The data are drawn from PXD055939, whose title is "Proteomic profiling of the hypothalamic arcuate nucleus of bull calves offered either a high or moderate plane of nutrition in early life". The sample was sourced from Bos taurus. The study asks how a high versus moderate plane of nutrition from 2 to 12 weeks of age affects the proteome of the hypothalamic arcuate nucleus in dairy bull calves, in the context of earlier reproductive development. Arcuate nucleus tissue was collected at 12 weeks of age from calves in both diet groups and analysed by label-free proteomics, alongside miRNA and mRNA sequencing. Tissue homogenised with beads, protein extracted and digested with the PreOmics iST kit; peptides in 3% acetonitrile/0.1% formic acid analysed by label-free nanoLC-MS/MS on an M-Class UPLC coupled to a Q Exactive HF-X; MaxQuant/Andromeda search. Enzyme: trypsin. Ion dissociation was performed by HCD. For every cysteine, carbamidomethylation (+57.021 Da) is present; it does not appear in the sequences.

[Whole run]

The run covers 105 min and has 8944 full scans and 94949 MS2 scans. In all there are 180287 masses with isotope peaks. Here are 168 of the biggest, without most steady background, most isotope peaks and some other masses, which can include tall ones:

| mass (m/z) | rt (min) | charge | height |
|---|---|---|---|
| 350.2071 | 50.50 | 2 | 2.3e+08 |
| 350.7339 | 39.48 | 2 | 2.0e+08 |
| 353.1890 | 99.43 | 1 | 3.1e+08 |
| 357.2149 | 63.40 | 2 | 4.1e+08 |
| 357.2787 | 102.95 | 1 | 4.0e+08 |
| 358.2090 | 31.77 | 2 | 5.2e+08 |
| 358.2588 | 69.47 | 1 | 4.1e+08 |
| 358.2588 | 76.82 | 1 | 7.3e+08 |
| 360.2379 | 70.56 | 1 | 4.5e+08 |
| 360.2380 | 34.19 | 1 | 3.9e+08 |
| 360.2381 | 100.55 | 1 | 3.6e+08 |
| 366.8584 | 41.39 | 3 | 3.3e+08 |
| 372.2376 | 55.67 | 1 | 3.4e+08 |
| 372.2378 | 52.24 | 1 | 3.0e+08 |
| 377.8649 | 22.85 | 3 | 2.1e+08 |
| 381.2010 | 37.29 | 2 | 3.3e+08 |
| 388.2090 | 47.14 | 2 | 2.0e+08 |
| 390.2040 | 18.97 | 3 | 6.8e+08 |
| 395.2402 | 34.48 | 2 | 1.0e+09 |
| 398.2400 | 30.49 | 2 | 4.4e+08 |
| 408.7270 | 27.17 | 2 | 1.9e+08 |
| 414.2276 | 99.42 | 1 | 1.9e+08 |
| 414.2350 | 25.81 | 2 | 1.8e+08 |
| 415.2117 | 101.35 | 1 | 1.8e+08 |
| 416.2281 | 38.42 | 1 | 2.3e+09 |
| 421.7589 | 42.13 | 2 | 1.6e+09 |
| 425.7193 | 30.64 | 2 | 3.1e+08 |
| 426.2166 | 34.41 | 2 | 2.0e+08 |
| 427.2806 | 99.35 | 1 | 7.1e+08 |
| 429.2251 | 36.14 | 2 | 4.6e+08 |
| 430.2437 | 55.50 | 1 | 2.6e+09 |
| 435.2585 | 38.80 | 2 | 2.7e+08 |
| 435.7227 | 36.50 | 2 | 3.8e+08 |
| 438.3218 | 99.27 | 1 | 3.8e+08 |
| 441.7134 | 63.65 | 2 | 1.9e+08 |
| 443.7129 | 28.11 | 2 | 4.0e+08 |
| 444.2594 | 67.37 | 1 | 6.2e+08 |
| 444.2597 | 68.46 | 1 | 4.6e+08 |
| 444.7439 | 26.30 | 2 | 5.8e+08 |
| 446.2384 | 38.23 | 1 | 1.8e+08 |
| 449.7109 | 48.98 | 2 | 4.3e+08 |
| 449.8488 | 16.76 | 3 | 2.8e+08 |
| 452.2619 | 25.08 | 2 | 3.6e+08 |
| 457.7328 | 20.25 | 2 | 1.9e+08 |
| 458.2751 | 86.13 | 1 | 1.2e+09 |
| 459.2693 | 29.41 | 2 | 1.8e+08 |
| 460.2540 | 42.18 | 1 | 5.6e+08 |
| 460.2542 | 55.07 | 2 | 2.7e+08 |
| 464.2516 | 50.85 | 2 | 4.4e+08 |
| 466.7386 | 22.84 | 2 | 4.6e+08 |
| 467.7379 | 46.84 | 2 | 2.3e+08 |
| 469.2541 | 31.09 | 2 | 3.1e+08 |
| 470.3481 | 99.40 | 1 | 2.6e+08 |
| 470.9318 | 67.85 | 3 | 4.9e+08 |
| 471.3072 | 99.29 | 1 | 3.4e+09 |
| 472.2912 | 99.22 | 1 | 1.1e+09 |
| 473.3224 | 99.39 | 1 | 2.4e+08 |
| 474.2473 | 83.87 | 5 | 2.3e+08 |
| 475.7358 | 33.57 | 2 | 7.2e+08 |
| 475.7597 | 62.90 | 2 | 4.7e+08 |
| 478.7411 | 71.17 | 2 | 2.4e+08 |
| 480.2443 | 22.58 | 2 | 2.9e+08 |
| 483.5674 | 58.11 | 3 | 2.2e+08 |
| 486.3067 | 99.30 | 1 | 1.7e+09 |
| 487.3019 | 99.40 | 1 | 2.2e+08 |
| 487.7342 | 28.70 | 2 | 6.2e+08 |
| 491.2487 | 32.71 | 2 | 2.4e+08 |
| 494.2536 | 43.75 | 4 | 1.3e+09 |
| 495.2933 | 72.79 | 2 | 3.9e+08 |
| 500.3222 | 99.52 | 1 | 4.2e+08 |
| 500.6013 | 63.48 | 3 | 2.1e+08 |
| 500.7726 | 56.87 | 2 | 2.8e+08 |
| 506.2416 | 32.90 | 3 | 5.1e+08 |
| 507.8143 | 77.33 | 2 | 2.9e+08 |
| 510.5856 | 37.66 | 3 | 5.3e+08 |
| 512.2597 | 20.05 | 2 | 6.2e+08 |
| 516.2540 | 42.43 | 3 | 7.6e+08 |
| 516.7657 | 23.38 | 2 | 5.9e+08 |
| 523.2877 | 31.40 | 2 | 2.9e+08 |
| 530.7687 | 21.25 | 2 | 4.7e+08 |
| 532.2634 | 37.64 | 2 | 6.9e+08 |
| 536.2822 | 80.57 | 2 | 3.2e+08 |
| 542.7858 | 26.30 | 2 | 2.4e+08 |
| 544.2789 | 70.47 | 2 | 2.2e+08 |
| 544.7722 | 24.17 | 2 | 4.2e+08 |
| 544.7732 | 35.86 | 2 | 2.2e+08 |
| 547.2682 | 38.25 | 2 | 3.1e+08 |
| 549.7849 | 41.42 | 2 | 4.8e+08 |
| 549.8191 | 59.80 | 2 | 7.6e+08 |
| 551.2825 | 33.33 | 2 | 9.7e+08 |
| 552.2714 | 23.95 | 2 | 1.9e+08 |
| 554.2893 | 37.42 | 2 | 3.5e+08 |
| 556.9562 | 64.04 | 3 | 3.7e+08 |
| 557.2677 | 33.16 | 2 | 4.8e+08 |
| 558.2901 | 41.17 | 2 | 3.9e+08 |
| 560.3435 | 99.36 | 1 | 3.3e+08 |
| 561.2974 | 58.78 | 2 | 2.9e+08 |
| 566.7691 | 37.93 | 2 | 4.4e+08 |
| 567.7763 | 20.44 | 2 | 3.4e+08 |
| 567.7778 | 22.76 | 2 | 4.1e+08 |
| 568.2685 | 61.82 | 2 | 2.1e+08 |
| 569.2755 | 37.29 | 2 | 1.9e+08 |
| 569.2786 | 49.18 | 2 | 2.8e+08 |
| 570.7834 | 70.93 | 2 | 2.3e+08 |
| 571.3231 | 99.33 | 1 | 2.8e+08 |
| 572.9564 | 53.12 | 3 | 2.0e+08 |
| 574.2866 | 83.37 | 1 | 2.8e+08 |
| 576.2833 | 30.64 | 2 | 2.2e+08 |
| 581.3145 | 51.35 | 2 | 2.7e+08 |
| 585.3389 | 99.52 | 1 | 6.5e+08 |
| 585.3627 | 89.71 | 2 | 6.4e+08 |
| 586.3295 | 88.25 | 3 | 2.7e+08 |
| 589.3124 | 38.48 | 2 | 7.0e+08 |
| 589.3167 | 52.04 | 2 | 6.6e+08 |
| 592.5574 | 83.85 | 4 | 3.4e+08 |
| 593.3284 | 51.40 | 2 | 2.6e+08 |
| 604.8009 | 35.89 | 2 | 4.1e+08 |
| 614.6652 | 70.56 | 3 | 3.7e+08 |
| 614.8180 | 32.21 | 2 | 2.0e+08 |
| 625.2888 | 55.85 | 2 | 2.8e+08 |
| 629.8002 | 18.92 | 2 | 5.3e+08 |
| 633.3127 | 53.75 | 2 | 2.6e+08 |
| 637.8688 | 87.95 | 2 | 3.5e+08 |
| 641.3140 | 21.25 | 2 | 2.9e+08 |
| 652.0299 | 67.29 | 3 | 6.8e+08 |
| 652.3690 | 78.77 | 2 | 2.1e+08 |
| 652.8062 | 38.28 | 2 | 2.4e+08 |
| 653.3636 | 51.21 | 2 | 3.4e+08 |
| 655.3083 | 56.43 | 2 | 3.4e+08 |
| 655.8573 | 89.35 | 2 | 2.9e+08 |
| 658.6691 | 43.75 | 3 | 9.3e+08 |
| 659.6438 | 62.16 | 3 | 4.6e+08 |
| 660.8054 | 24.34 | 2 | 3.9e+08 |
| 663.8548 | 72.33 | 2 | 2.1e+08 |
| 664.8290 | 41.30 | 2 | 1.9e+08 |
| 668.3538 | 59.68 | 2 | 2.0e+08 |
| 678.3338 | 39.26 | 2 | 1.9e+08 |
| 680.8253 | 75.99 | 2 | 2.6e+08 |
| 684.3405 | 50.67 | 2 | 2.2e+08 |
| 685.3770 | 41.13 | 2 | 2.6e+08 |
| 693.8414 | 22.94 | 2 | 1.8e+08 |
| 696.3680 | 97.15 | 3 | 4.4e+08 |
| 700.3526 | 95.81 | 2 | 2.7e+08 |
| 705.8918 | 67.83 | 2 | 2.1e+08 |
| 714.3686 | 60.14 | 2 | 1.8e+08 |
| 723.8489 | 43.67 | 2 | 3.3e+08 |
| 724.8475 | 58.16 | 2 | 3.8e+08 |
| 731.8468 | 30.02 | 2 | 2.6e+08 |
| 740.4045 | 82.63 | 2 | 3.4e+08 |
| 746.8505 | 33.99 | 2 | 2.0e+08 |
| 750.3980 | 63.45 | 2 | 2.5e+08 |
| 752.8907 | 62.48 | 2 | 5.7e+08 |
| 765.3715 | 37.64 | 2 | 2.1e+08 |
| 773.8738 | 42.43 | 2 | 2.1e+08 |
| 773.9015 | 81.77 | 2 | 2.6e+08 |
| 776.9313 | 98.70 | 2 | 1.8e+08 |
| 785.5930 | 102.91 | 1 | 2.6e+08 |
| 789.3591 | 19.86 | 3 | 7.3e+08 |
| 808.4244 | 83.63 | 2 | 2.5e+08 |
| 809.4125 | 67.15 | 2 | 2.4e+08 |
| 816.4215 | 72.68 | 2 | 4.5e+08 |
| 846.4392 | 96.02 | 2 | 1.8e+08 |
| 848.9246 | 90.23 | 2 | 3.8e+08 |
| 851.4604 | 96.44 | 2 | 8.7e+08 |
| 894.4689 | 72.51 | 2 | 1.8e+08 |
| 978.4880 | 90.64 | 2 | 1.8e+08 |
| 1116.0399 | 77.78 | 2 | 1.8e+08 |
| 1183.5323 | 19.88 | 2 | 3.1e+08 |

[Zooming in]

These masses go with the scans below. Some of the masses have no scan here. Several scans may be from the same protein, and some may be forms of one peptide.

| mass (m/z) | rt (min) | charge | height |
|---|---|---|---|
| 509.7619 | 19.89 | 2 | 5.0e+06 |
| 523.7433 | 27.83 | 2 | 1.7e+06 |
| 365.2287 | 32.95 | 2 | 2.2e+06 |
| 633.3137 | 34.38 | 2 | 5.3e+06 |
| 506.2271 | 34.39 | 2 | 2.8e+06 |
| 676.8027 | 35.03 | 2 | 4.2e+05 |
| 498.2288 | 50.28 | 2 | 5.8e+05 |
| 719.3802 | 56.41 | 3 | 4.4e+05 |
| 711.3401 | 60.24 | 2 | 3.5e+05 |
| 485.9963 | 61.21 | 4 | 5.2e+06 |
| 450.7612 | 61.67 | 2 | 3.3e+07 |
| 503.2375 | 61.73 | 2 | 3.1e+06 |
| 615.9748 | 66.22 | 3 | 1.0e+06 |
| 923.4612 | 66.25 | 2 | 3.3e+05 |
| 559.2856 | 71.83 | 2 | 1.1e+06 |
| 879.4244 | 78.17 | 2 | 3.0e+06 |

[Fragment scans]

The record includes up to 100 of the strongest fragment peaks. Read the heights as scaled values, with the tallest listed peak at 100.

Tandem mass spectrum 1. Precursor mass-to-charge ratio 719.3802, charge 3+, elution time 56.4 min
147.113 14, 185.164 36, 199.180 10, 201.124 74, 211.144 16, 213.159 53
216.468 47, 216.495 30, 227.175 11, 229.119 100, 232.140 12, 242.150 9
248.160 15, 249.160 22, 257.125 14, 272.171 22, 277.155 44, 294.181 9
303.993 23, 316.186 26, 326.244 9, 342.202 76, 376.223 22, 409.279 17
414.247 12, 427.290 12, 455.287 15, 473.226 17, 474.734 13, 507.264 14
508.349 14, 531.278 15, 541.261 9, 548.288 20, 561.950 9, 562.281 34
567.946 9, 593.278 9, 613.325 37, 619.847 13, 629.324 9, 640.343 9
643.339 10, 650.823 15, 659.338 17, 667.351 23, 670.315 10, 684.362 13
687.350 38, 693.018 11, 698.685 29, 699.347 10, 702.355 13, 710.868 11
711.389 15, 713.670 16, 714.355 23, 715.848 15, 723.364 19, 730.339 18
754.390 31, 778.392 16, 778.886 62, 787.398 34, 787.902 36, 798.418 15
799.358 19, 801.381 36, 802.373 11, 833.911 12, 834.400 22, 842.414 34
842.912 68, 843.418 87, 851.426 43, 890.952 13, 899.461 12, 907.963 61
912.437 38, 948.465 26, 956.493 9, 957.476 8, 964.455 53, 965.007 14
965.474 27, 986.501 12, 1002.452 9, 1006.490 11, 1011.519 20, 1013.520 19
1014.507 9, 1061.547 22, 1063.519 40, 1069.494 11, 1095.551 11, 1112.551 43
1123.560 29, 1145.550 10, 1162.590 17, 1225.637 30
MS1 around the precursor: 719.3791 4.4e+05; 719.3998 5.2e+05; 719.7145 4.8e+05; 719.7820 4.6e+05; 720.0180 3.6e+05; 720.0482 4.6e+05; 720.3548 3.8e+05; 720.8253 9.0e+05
Match: DLLLQQQQQLGHGGPEAAPR (very high)
Source protein: Interferon regulatory factor 2 binding protein 2 (IRF2BP2, G3MXD0)
Annotated peaks: {"a2": 201.124, "b2": 229.119, "y2": 272.171, "b3": 342.202, "y4": 414.247, "a4": 427.290, "b4": 455.287, "y10^2": 474.734, "y11^2": 531.278, "y6": 640.343, "y18^3": 643.339, "y13-NH3^2": 650.823, "y13^2": 659.338, "y14-H2O^2": 714.355, "y14^2": 723.364, "y8": 754.390, "y15-H2O^2": 778.392, "y15-NH3^2": 778.886, "y15^2": 787.398, "y15^2 13C": 787.902, "b15-H2O^2": 798.418, "y16-H2O^2": 842.414, "y16-NH3^2": 842.912, "y16-NH3^2 13C": 843.418, "y16^2": 851.426, "y17-NH3^2": 899.461, "y17^2": 907.963, "y10": 948.465, "y11": 1061.547}

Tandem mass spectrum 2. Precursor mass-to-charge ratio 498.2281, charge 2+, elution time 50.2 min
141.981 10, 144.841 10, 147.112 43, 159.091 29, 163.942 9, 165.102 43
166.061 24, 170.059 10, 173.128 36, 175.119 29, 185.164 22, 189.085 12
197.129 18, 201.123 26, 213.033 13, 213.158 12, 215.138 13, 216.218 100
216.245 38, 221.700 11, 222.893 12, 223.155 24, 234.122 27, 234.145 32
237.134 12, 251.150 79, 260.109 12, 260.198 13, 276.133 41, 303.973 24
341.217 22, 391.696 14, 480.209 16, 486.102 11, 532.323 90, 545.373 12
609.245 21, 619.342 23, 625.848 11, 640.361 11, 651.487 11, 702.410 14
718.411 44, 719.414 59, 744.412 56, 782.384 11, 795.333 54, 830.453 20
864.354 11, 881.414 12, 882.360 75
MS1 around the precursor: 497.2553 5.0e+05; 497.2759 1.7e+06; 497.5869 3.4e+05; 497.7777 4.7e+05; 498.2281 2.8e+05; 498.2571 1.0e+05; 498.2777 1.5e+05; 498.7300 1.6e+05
Match: ISWEMDSK (very high)
Source protein: Phytanoyl-CoA hydroxylase interacting protein-like (PHYHIPL, Q32L96)
Annotated peaks: {"y1": 147.112, "immonium W": 159.091, "a2": 173.128, "b2": 201.123, "y2": 234.145, "y4": 480.209, "y5": 609.245, "y6": 795.333, "y7-H2O": 864.354, "y7": 882.360}

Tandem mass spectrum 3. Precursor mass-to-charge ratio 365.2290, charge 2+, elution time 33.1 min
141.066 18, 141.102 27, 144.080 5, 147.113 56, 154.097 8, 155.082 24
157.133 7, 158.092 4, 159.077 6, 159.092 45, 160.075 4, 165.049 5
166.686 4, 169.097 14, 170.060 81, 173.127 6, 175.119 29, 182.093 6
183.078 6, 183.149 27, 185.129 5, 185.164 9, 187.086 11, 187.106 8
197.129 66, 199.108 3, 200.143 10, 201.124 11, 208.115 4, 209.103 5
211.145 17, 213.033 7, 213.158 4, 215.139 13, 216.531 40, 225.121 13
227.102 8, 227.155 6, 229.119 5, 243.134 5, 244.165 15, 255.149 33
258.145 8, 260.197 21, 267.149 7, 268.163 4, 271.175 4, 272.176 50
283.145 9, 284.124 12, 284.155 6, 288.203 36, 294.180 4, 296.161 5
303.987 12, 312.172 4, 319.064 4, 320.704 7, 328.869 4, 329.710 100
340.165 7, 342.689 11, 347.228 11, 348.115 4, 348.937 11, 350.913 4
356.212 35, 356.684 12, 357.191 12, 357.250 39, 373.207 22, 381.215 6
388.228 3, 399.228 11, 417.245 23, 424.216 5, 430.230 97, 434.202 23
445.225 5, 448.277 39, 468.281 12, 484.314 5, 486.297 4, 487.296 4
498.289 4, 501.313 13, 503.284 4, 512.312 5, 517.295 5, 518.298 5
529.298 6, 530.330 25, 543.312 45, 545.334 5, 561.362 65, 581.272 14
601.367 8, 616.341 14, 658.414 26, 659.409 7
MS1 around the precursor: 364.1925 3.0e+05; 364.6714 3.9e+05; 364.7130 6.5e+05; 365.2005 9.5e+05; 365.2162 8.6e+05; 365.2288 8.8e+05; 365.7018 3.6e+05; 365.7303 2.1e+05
Match: APLTSLK (very high)
Source protein: WD repeat-containing protein 37 (WDR37, A0ABI0NSG5)
Annotated peaks: {"a2": 141.102, "y1": 147.113, "b2": 169.097, "y2": 260.197, "y5-H2O^2": 272.176, "y6-H2O^2": 320.704, "y6^2": 329.710, "y3": 347.228, "y4": 448.277, "y5": 561.362, "y6": 658.414}

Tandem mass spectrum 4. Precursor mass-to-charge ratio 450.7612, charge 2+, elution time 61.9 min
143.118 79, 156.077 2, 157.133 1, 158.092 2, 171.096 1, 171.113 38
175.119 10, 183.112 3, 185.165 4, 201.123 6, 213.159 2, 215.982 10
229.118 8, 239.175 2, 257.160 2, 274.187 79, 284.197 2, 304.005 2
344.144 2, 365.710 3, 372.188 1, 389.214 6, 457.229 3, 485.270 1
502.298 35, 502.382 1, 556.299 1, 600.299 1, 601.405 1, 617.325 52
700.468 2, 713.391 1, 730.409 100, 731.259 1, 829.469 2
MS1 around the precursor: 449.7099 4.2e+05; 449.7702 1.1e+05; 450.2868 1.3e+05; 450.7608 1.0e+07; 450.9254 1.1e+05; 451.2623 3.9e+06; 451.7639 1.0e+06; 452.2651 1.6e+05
Match: AVLDLDVR (very high)
Source protein: Oxytocin-neurophysin 1 (OXT, P01175)
Annotated peaks: {"a2": 143.118, "y1-NH3": 158.092, "b2": 171.113, "y1": 175.119, "internal VL-CO": 185.165, "internal LD-CO": 201.123, "internal VL": 213.159, "internal LD": 229.118, "y2-NH3": 257.160, "y2": 274.187, "b3": 284.197, "internal DLD": 344.144, "y6^2": 365.710, "y3-NH3": 372.188, "y3": 389.214, "internal LDLD": 457.229, "y4-NH3": 485.270, "y4": 502.298, "y5-NH3": 600.299, "y5": 617.325, "y6": 730.409}

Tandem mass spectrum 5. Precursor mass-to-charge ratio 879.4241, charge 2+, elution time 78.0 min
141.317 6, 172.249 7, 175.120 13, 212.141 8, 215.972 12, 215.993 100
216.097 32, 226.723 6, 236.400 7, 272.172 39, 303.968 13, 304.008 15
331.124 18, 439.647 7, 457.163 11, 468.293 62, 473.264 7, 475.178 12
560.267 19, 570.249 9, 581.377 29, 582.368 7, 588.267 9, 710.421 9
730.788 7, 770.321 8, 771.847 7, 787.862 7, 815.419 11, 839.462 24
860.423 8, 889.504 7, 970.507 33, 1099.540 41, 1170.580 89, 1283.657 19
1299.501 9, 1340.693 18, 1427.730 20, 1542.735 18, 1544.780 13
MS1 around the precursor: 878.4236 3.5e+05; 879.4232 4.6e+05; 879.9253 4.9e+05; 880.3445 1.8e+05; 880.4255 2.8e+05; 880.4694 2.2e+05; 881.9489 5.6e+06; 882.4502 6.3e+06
Match: SQDSGIAEMEELPVPR (very high)
Source protein: Phytanoyl-CoA hydroxylase interacting protein-like (PHYHIPL, Q32L96)
Annotated peaks: {"y1": 175.120, "b2": 216.097, "y2": 272.172, "b3": 331.124, "b5-H2O": 457.163, "y4": 468.293, "b5": 475.178, "a6": 560.267, "b6-H2O": 570.249, "y5": 581.377, "b6": 588.267, "y6": 710.421, "b8-H2O": 770.321, "y7": 839.462, "y8": 970.507, "y9": 1099.540, "y10": 1170.580, "y11": 1283.657, "y12": 1340.693, "y13": 1427.730, "y14": 1542.735}

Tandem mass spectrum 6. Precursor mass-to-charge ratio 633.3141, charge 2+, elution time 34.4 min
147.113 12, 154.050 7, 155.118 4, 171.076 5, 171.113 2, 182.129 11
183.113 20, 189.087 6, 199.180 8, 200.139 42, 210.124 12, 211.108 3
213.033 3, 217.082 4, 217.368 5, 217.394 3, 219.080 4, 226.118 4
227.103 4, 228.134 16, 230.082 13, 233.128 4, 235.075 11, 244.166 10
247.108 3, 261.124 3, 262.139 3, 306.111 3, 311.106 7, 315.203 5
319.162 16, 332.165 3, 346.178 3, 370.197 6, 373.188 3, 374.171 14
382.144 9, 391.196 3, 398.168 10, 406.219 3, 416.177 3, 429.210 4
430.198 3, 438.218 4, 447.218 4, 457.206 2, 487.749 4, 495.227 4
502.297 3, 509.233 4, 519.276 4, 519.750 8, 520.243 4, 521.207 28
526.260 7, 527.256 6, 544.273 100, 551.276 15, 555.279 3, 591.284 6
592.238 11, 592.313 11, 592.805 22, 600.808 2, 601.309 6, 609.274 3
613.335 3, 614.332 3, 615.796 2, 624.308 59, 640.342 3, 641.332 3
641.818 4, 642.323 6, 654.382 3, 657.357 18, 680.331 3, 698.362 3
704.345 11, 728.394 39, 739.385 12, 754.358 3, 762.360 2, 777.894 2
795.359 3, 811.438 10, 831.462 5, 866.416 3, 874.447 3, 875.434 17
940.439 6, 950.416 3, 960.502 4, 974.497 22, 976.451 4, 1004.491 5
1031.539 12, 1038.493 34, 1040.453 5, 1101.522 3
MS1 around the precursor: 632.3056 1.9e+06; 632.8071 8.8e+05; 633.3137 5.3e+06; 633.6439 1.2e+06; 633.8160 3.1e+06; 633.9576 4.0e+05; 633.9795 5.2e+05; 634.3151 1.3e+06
Match: QVYM[+15.9949]ALPQGDK (very high)
Source protein: Glutamine synthetase (GLUL, P15103)
Annotated peaks: {"y1": 147.113, "a2": 200.139, "b2-H2O": 210.124, "b2-NH3": 211.108, "internal M[+15.9949]A": 219.080, "internal PQ": 226.118, "b2": 228.134, "y2": 262.139, "internal YM[+15.9949]": 311.106, "y3": 319.162, "internal M[+15.9949]AL": 332.165, "b3-H2O": 373.188, "b3-NH3": 374.171, "internal YM[+15.9949]A": 382.144, "b3": 391.196, "internal PQGD": 398.168, "y8-CH4SO^2": 406.219, "y4-H2O": 429.210, "y4-NH3": 430.198, "y8^2": 438.218, "y4": 447.218, "y9-CH4SO^2": 487.749, "internal YM[+15.9949]AL": 495.227, "y9^2": 519.750, "b4-NH3": 521.207, "y5-H2O": 526.260, "y5": 544.273, "b5-NH3": 592.238, "b5": 609.274, "prec-H2O^2": 624.308, "y6": 657.357, "b6-H2O": 704.345, "y7": 728.394, "y8": 875.434, "y9-CH4SO": 974.497, "b9": 1004.491, "y9": 1038.493}

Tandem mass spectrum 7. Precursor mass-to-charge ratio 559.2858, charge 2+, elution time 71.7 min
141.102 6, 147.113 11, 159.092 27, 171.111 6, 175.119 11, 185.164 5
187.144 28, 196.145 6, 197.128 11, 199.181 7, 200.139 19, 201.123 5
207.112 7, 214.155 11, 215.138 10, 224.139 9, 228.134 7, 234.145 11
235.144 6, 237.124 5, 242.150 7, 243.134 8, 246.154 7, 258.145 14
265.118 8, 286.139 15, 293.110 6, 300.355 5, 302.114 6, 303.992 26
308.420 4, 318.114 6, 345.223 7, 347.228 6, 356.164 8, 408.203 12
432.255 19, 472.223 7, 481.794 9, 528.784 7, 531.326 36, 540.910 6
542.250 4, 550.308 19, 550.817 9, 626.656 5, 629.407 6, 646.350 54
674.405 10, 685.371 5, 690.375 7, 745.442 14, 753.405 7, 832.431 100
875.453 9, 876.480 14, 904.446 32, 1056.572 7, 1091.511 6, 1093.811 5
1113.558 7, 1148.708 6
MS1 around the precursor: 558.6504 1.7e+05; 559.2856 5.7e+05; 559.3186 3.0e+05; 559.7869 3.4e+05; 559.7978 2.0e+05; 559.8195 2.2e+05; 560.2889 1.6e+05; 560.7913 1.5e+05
Match: DGIWDVSVAR (very high)
Source protein: WD repeat-containing protein 37 (WDR37, A0ABI0NSG5)
Annotated peaks: {"immonium W": 159.092, "internal GI": 171.111, "y1": 175.119, "y2": 246.154, "a3": 258.145, "b3": 286.139, "internal WD": 302.114, "y3": 345.223, "y7-NH3^2": 408.203, "y4": 432.255, "b4": 472.223, "y5": 531.326, "y6": 646.350, "y7": 832.431}
Probably mixed in: QLMADLVISK (2+, m/z 559.32): y1 147.113, y2 234.145, b2 242.150, y3 347.228, y6 674.405, y7 745.442, y8 876.480

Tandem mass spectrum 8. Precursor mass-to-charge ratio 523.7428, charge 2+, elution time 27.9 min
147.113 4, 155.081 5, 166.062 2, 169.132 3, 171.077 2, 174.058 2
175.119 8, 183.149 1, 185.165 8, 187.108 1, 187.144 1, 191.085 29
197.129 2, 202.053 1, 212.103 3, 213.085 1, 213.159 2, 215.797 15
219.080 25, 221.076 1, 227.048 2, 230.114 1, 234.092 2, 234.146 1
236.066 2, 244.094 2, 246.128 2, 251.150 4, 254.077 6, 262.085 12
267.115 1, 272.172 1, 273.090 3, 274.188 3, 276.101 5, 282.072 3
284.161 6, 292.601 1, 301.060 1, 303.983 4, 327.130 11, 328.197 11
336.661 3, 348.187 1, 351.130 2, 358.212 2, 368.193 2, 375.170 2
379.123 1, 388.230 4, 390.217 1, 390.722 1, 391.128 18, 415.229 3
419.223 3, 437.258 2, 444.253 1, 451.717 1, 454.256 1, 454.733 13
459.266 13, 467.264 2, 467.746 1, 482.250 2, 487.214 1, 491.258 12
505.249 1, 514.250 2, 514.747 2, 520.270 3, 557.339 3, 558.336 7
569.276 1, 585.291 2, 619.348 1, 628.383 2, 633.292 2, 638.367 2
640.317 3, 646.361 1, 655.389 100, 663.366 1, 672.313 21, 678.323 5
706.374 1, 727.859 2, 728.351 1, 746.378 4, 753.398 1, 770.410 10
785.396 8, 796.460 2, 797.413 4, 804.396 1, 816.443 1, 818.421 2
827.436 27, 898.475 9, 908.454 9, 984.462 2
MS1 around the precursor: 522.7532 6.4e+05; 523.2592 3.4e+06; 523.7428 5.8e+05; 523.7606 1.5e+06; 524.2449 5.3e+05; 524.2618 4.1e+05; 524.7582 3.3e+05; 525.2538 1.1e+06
Match: TCLPCGPGGK (high)
Source protein: Oxytocin-neurophysin 1 (OXT, P01175)
Annotated peaks: {"y1": 147.113, "y2-NH3": 187.108, "a2": 234.092, "b2": 262.085, "y7^2": 336.661, "y4": 358.212, "b3": 375.170, "y5": 415.229, "y7": 672.313, "y8": 785.396}
Probably mixed in: M[+15.9949]AGDPVANVR (2+, m/z 523.26): y1 175.119, b2 219.080, y2 274.188, b3 276.101, y3 388.230, b4 391.128, y4 459.266, y5 558.336, y6 655.389, y8 827.436, y9 898.475

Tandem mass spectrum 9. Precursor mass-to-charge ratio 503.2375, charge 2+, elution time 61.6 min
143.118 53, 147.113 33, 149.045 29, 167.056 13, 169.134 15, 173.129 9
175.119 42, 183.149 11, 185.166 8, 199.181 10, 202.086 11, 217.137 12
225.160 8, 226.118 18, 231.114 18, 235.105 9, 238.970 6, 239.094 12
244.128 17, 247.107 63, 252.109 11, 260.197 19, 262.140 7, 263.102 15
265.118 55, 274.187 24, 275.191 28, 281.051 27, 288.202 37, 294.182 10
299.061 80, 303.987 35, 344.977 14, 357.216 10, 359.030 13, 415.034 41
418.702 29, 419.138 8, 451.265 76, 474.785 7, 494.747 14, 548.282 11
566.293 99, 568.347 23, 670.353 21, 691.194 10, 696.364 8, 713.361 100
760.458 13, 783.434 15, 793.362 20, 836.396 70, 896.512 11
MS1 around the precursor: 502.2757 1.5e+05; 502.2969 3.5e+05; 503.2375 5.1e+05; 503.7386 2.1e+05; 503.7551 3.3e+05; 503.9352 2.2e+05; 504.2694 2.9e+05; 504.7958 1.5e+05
Match: EYFDYIR (very high)
Source protein: Phytanoyl-CoA hydroxylase interacting protein-like (PHYHIPL, Q32L96)
Annotated peaks: {"y1": 175.119, "a2": 265.118, "y2": 288.202, "y3": 451.265, "y4-H2O": 548.282, "y4": 566.293, "y5": 713.361}

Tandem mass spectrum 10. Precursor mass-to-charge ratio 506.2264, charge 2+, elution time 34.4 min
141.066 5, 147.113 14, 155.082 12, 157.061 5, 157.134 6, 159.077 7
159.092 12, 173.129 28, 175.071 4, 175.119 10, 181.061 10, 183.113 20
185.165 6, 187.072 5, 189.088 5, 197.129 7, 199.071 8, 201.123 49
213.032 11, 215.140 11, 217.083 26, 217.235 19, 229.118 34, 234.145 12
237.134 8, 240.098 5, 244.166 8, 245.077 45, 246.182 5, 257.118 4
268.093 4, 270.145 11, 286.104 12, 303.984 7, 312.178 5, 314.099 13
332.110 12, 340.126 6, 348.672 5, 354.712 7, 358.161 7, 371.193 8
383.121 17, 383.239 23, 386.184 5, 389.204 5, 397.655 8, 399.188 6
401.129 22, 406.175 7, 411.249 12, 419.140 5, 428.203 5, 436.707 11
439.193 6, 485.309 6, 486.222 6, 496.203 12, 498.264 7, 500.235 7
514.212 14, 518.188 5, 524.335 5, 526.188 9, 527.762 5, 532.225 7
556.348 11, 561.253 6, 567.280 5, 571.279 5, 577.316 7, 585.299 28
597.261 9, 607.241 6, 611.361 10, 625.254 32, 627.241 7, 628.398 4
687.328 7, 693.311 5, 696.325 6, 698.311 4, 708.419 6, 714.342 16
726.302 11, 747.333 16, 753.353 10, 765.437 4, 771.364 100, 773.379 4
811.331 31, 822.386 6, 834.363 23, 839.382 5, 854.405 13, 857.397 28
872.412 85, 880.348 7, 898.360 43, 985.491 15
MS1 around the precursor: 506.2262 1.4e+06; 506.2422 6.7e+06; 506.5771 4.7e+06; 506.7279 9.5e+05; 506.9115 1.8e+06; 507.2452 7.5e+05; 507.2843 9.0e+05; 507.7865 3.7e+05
Against scan 2, the neutral mass is about 16.00 Da heavier. The peaks in common include that scan's b2, y1 and y2. Shifted by that mass: scan 2's y4 to 496.203, y5 to 625.254, y6 to 811.331, y7 to 898.360.
Match: ISWEM[+15.9949]DSK (very high)
Source protein: Phytanoyl-CoA hydroxylase interacting protein-like (PHYHIPL, Q32L96)
Annotated peaks: {"y1": 147.113, "immonium W": 159.092, "a2": 173.129, "b2-H2O": 183.113, "b2": 201.123, "y2": 234.145, "y4-NH3^2": 240.098, "y6-NH3^2": 397.655, "y6^2": 406.175, "y4": 496.203, "y5-CH4SO": 561.253, "y5-H2O": 607.241, "y5": 625.254, "y6-CH4SO": 747.333, "y6": 811.331, "y7-CH4SO": 834.363, "y7-H2O": 880.348, "y7": 898.360}
Probably mixed in: QEYDESGPSIVHR (3+, m/z 506.24): y1 175.119, y2 312.178, y3 411.249, y4 524.335, y5 611.361, y6 708.419, y7 765.437

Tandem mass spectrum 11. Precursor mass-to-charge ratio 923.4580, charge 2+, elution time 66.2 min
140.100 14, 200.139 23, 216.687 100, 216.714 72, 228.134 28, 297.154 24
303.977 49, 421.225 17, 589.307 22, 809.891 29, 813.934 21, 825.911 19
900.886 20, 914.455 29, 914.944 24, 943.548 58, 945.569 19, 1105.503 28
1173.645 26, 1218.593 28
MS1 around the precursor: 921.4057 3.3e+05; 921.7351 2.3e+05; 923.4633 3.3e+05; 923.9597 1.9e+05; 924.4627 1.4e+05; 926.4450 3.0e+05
Match: NLSLEAIQLCDRDGNK (high)
Source protein: Phytanoyl-CoA hydroxylase interacting protein-like (PHYHIPL, Q32L96)
Annotated peaks: {"a2": 200.139, "b2": 228.134, "b3-H2O": 297.154, "y5": 589.307, "y14^2": 809.891, "prec-H2O^2": 914.455, "prec-NH3^2": 914.944, "y9": 1105.503, "y10": 1218.593}

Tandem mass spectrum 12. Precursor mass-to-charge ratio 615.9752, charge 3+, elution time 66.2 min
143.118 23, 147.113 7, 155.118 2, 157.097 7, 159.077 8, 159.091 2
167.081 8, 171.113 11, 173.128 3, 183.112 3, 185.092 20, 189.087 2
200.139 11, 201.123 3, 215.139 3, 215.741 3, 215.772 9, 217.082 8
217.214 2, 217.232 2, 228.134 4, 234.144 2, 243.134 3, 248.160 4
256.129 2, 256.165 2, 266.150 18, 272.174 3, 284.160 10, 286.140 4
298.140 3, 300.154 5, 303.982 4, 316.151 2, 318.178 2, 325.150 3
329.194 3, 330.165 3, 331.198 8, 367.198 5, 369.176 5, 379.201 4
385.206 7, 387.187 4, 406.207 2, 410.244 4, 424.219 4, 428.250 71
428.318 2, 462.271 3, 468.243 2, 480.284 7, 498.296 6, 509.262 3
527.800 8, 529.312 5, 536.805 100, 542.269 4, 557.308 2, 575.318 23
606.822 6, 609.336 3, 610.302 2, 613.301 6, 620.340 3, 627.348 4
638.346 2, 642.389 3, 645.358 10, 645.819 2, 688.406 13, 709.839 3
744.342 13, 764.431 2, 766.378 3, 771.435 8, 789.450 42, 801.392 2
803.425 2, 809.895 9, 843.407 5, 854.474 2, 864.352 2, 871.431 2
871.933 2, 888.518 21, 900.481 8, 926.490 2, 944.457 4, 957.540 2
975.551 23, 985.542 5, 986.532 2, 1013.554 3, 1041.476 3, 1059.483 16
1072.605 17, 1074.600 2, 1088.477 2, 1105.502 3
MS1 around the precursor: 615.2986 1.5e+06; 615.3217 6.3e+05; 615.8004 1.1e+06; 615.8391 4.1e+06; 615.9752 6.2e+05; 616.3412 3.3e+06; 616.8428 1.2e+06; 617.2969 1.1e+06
Same neutral mass as scan 11, in a different charge state and at about the same time. Recurring here: scan 11's b2, y9 and y14^2.
Match: NLSLEAIQLCDRDGNK (high)
Source protein: Phytanoyl-CoA hydroxylase interacting protein-like (PHYHIPL, Q32L96)
Annotated peaks: {"y1": 147.113, "a2": 200.139, "b2": 228.134, "b3-NH3": 298.140, "y3": 318.178, "b4-H2O": 410.244, "b4": 428.250, "prec-NH3^3": 610.302, "y12^2": 709.839, "y13^2": 766.378, "y14-NH3^2": 801.392, "y14^2": 809.895, "y7": 864.352, "y9-NH3": 1088.477, "y9": 1105.502}
Probably mixed in: AVDTVMAYMTK (2+, m/z 615.30): b2 171.113, y2 248.160, b3 286.140, y3 379.201, b4 387.187, y5 613.301, y6 744.342, y7 843.407, y8 944.457, y9 1059.483

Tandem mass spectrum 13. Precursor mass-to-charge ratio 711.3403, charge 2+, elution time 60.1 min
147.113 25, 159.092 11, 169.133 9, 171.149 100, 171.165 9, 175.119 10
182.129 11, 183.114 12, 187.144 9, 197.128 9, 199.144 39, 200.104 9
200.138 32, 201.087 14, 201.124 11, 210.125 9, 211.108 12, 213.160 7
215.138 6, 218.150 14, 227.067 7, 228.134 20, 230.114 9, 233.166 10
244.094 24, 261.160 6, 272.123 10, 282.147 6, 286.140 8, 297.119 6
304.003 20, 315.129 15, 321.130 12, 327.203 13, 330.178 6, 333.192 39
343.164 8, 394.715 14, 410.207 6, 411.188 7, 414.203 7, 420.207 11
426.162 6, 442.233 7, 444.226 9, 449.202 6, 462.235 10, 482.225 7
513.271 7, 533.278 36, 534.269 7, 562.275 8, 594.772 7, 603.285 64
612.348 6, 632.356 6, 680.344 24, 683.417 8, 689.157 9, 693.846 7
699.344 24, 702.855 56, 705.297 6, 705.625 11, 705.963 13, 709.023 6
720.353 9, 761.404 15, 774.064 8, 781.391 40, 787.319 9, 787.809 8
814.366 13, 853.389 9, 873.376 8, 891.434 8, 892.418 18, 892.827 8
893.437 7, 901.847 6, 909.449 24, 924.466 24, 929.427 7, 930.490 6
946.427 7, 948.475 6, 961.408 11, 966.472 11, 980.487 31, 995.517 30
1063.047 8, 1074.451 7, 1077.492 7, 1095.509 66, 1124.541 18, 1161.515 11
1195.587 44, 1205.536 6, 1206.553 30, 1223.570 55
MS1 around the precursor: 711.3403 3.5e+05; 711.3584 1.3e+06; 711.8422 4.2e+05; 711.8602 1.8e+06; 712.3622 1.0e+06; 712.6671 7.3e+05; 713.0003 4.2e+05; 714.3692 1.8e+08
Match: LFSLM[+15.9949]DPNSPER (high)
Source protein: Golgi to ER traffic protein 4 homolog (GET4, Q0P5I8)
Annotated peaks: {"y1": 175.119, "a2": 233.166, "b2": 261.160, "b3-H2O": 330.178, "y6": 699.344, "y7": 814.366, "y8": 961.408, "y10": 1161.515}
Probably mixed in: VVQDAQTFAEWK (2+, m/z 711.36): y1 147.113, b2 199.144, b3 327.203, y2 333.192, b4 442.233, y3 462.235, y5 680.344, y6 781.391, y7 909.449, y8 980.487, y9 1095.509, y10 1223.570

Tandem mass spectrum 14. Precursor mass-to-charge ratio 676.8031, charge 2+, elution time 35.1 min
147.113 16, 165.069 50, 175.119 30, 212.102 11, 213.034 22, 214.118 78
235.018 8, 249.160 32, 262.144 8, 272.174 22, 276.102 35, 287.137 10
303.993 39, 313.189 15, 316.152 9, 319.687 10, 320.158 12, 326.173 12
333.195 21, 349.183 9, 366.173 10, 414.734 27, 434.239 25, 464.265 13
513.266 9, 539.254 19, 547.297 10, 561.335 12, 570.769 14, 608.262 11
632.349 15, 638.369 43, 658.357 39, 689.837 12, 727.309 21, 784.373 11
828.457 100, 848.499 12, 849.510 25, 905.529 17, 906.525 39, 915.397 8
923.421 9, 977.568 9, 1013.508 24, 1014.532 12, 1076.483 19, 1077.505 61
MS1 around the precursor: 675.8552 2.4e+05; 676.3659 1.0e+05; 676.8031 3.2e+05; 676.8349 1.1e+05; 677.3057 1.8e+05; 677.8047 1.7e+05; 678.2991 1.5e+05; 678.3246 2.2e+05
Match: M[+15.9949]QPGPVFGNM[+15.9949]DK (high)
Source protein: VIP36-like protein (LMAN2L, Q2HJD1)
Annotated peaks: {"y1": 147.113, "b2-CH4SO": 212.102, "y2": 262.144, "b2": 276.102, "y10^2": 539.254, "y6": 727.309, "y8": 923.421, "y10-CH4SO": 1013.508, "y10": 1077.505}

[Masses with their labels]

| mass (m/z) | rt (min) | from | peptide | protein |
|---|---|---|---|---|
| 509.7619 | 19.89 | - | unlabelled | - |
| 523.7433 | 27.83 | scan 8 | TCLPCGPGGK | OXT |
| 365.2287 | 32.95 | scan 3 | APLTSLK | WDR37 |
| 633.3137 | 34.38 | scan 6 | QVYM[+15.9949]ALPQGDK | GLUL |
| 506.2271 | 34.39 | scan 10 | ISWEM[+15.9949]DSK | PHYHIPL |
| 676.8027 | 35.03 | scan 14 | M[+15.9949]QPGPVFGNM[+15.9949]DK | LMAN2L |
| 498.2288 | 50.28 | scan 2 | ISWEMDSK | PHYHIPL |
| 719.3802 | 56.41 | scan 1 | DLLLQQQQQLGHGGPEAAPR | IRF2BP2 |
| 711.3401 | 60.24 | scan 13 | LFSLM[+15.9949]DPNSPER | GET4 |
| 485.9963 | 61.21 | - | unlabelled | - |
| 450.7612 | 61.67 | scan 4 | AVLDLDVR | OXT |
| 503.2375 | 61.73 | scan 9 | EYFDYIR | PHYHIPL |
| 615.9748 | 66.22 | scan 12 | NLSLEAIQLCDRDGNK | PHYHIPL |
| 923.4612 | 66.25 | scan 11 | NLSLEAIQLCDRDGNK | PHYHIPL |
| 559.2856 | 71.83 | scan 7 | DGIWDVSVAR | WDR37 |
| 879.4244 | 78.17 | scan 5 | SQDSGIAEMEELPVPR | PHYHIPL |

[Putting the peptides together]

- Scans 2, 5, 9, 10, 11 and 12: 4 peptides of Phytanoyl-CoA hydroxylase interacting protein-like (PHYHIPL, Q32L96). These scans cover residues 23-54, 68-75 and 193-199 of its 376 residues.
- Scans 3 and 7: 2 peptides of WD repeat-containing protein 37 (WDR37, A0ABI0NSG5). These scans cover residues 157-166 and 274-280 of its 493 residues.
- Scans 4 and 8: 2 peptides of Oxytocin-neurophysin 1 (OXT, P01175). These scans cover residues 32-49 of its 125 residues.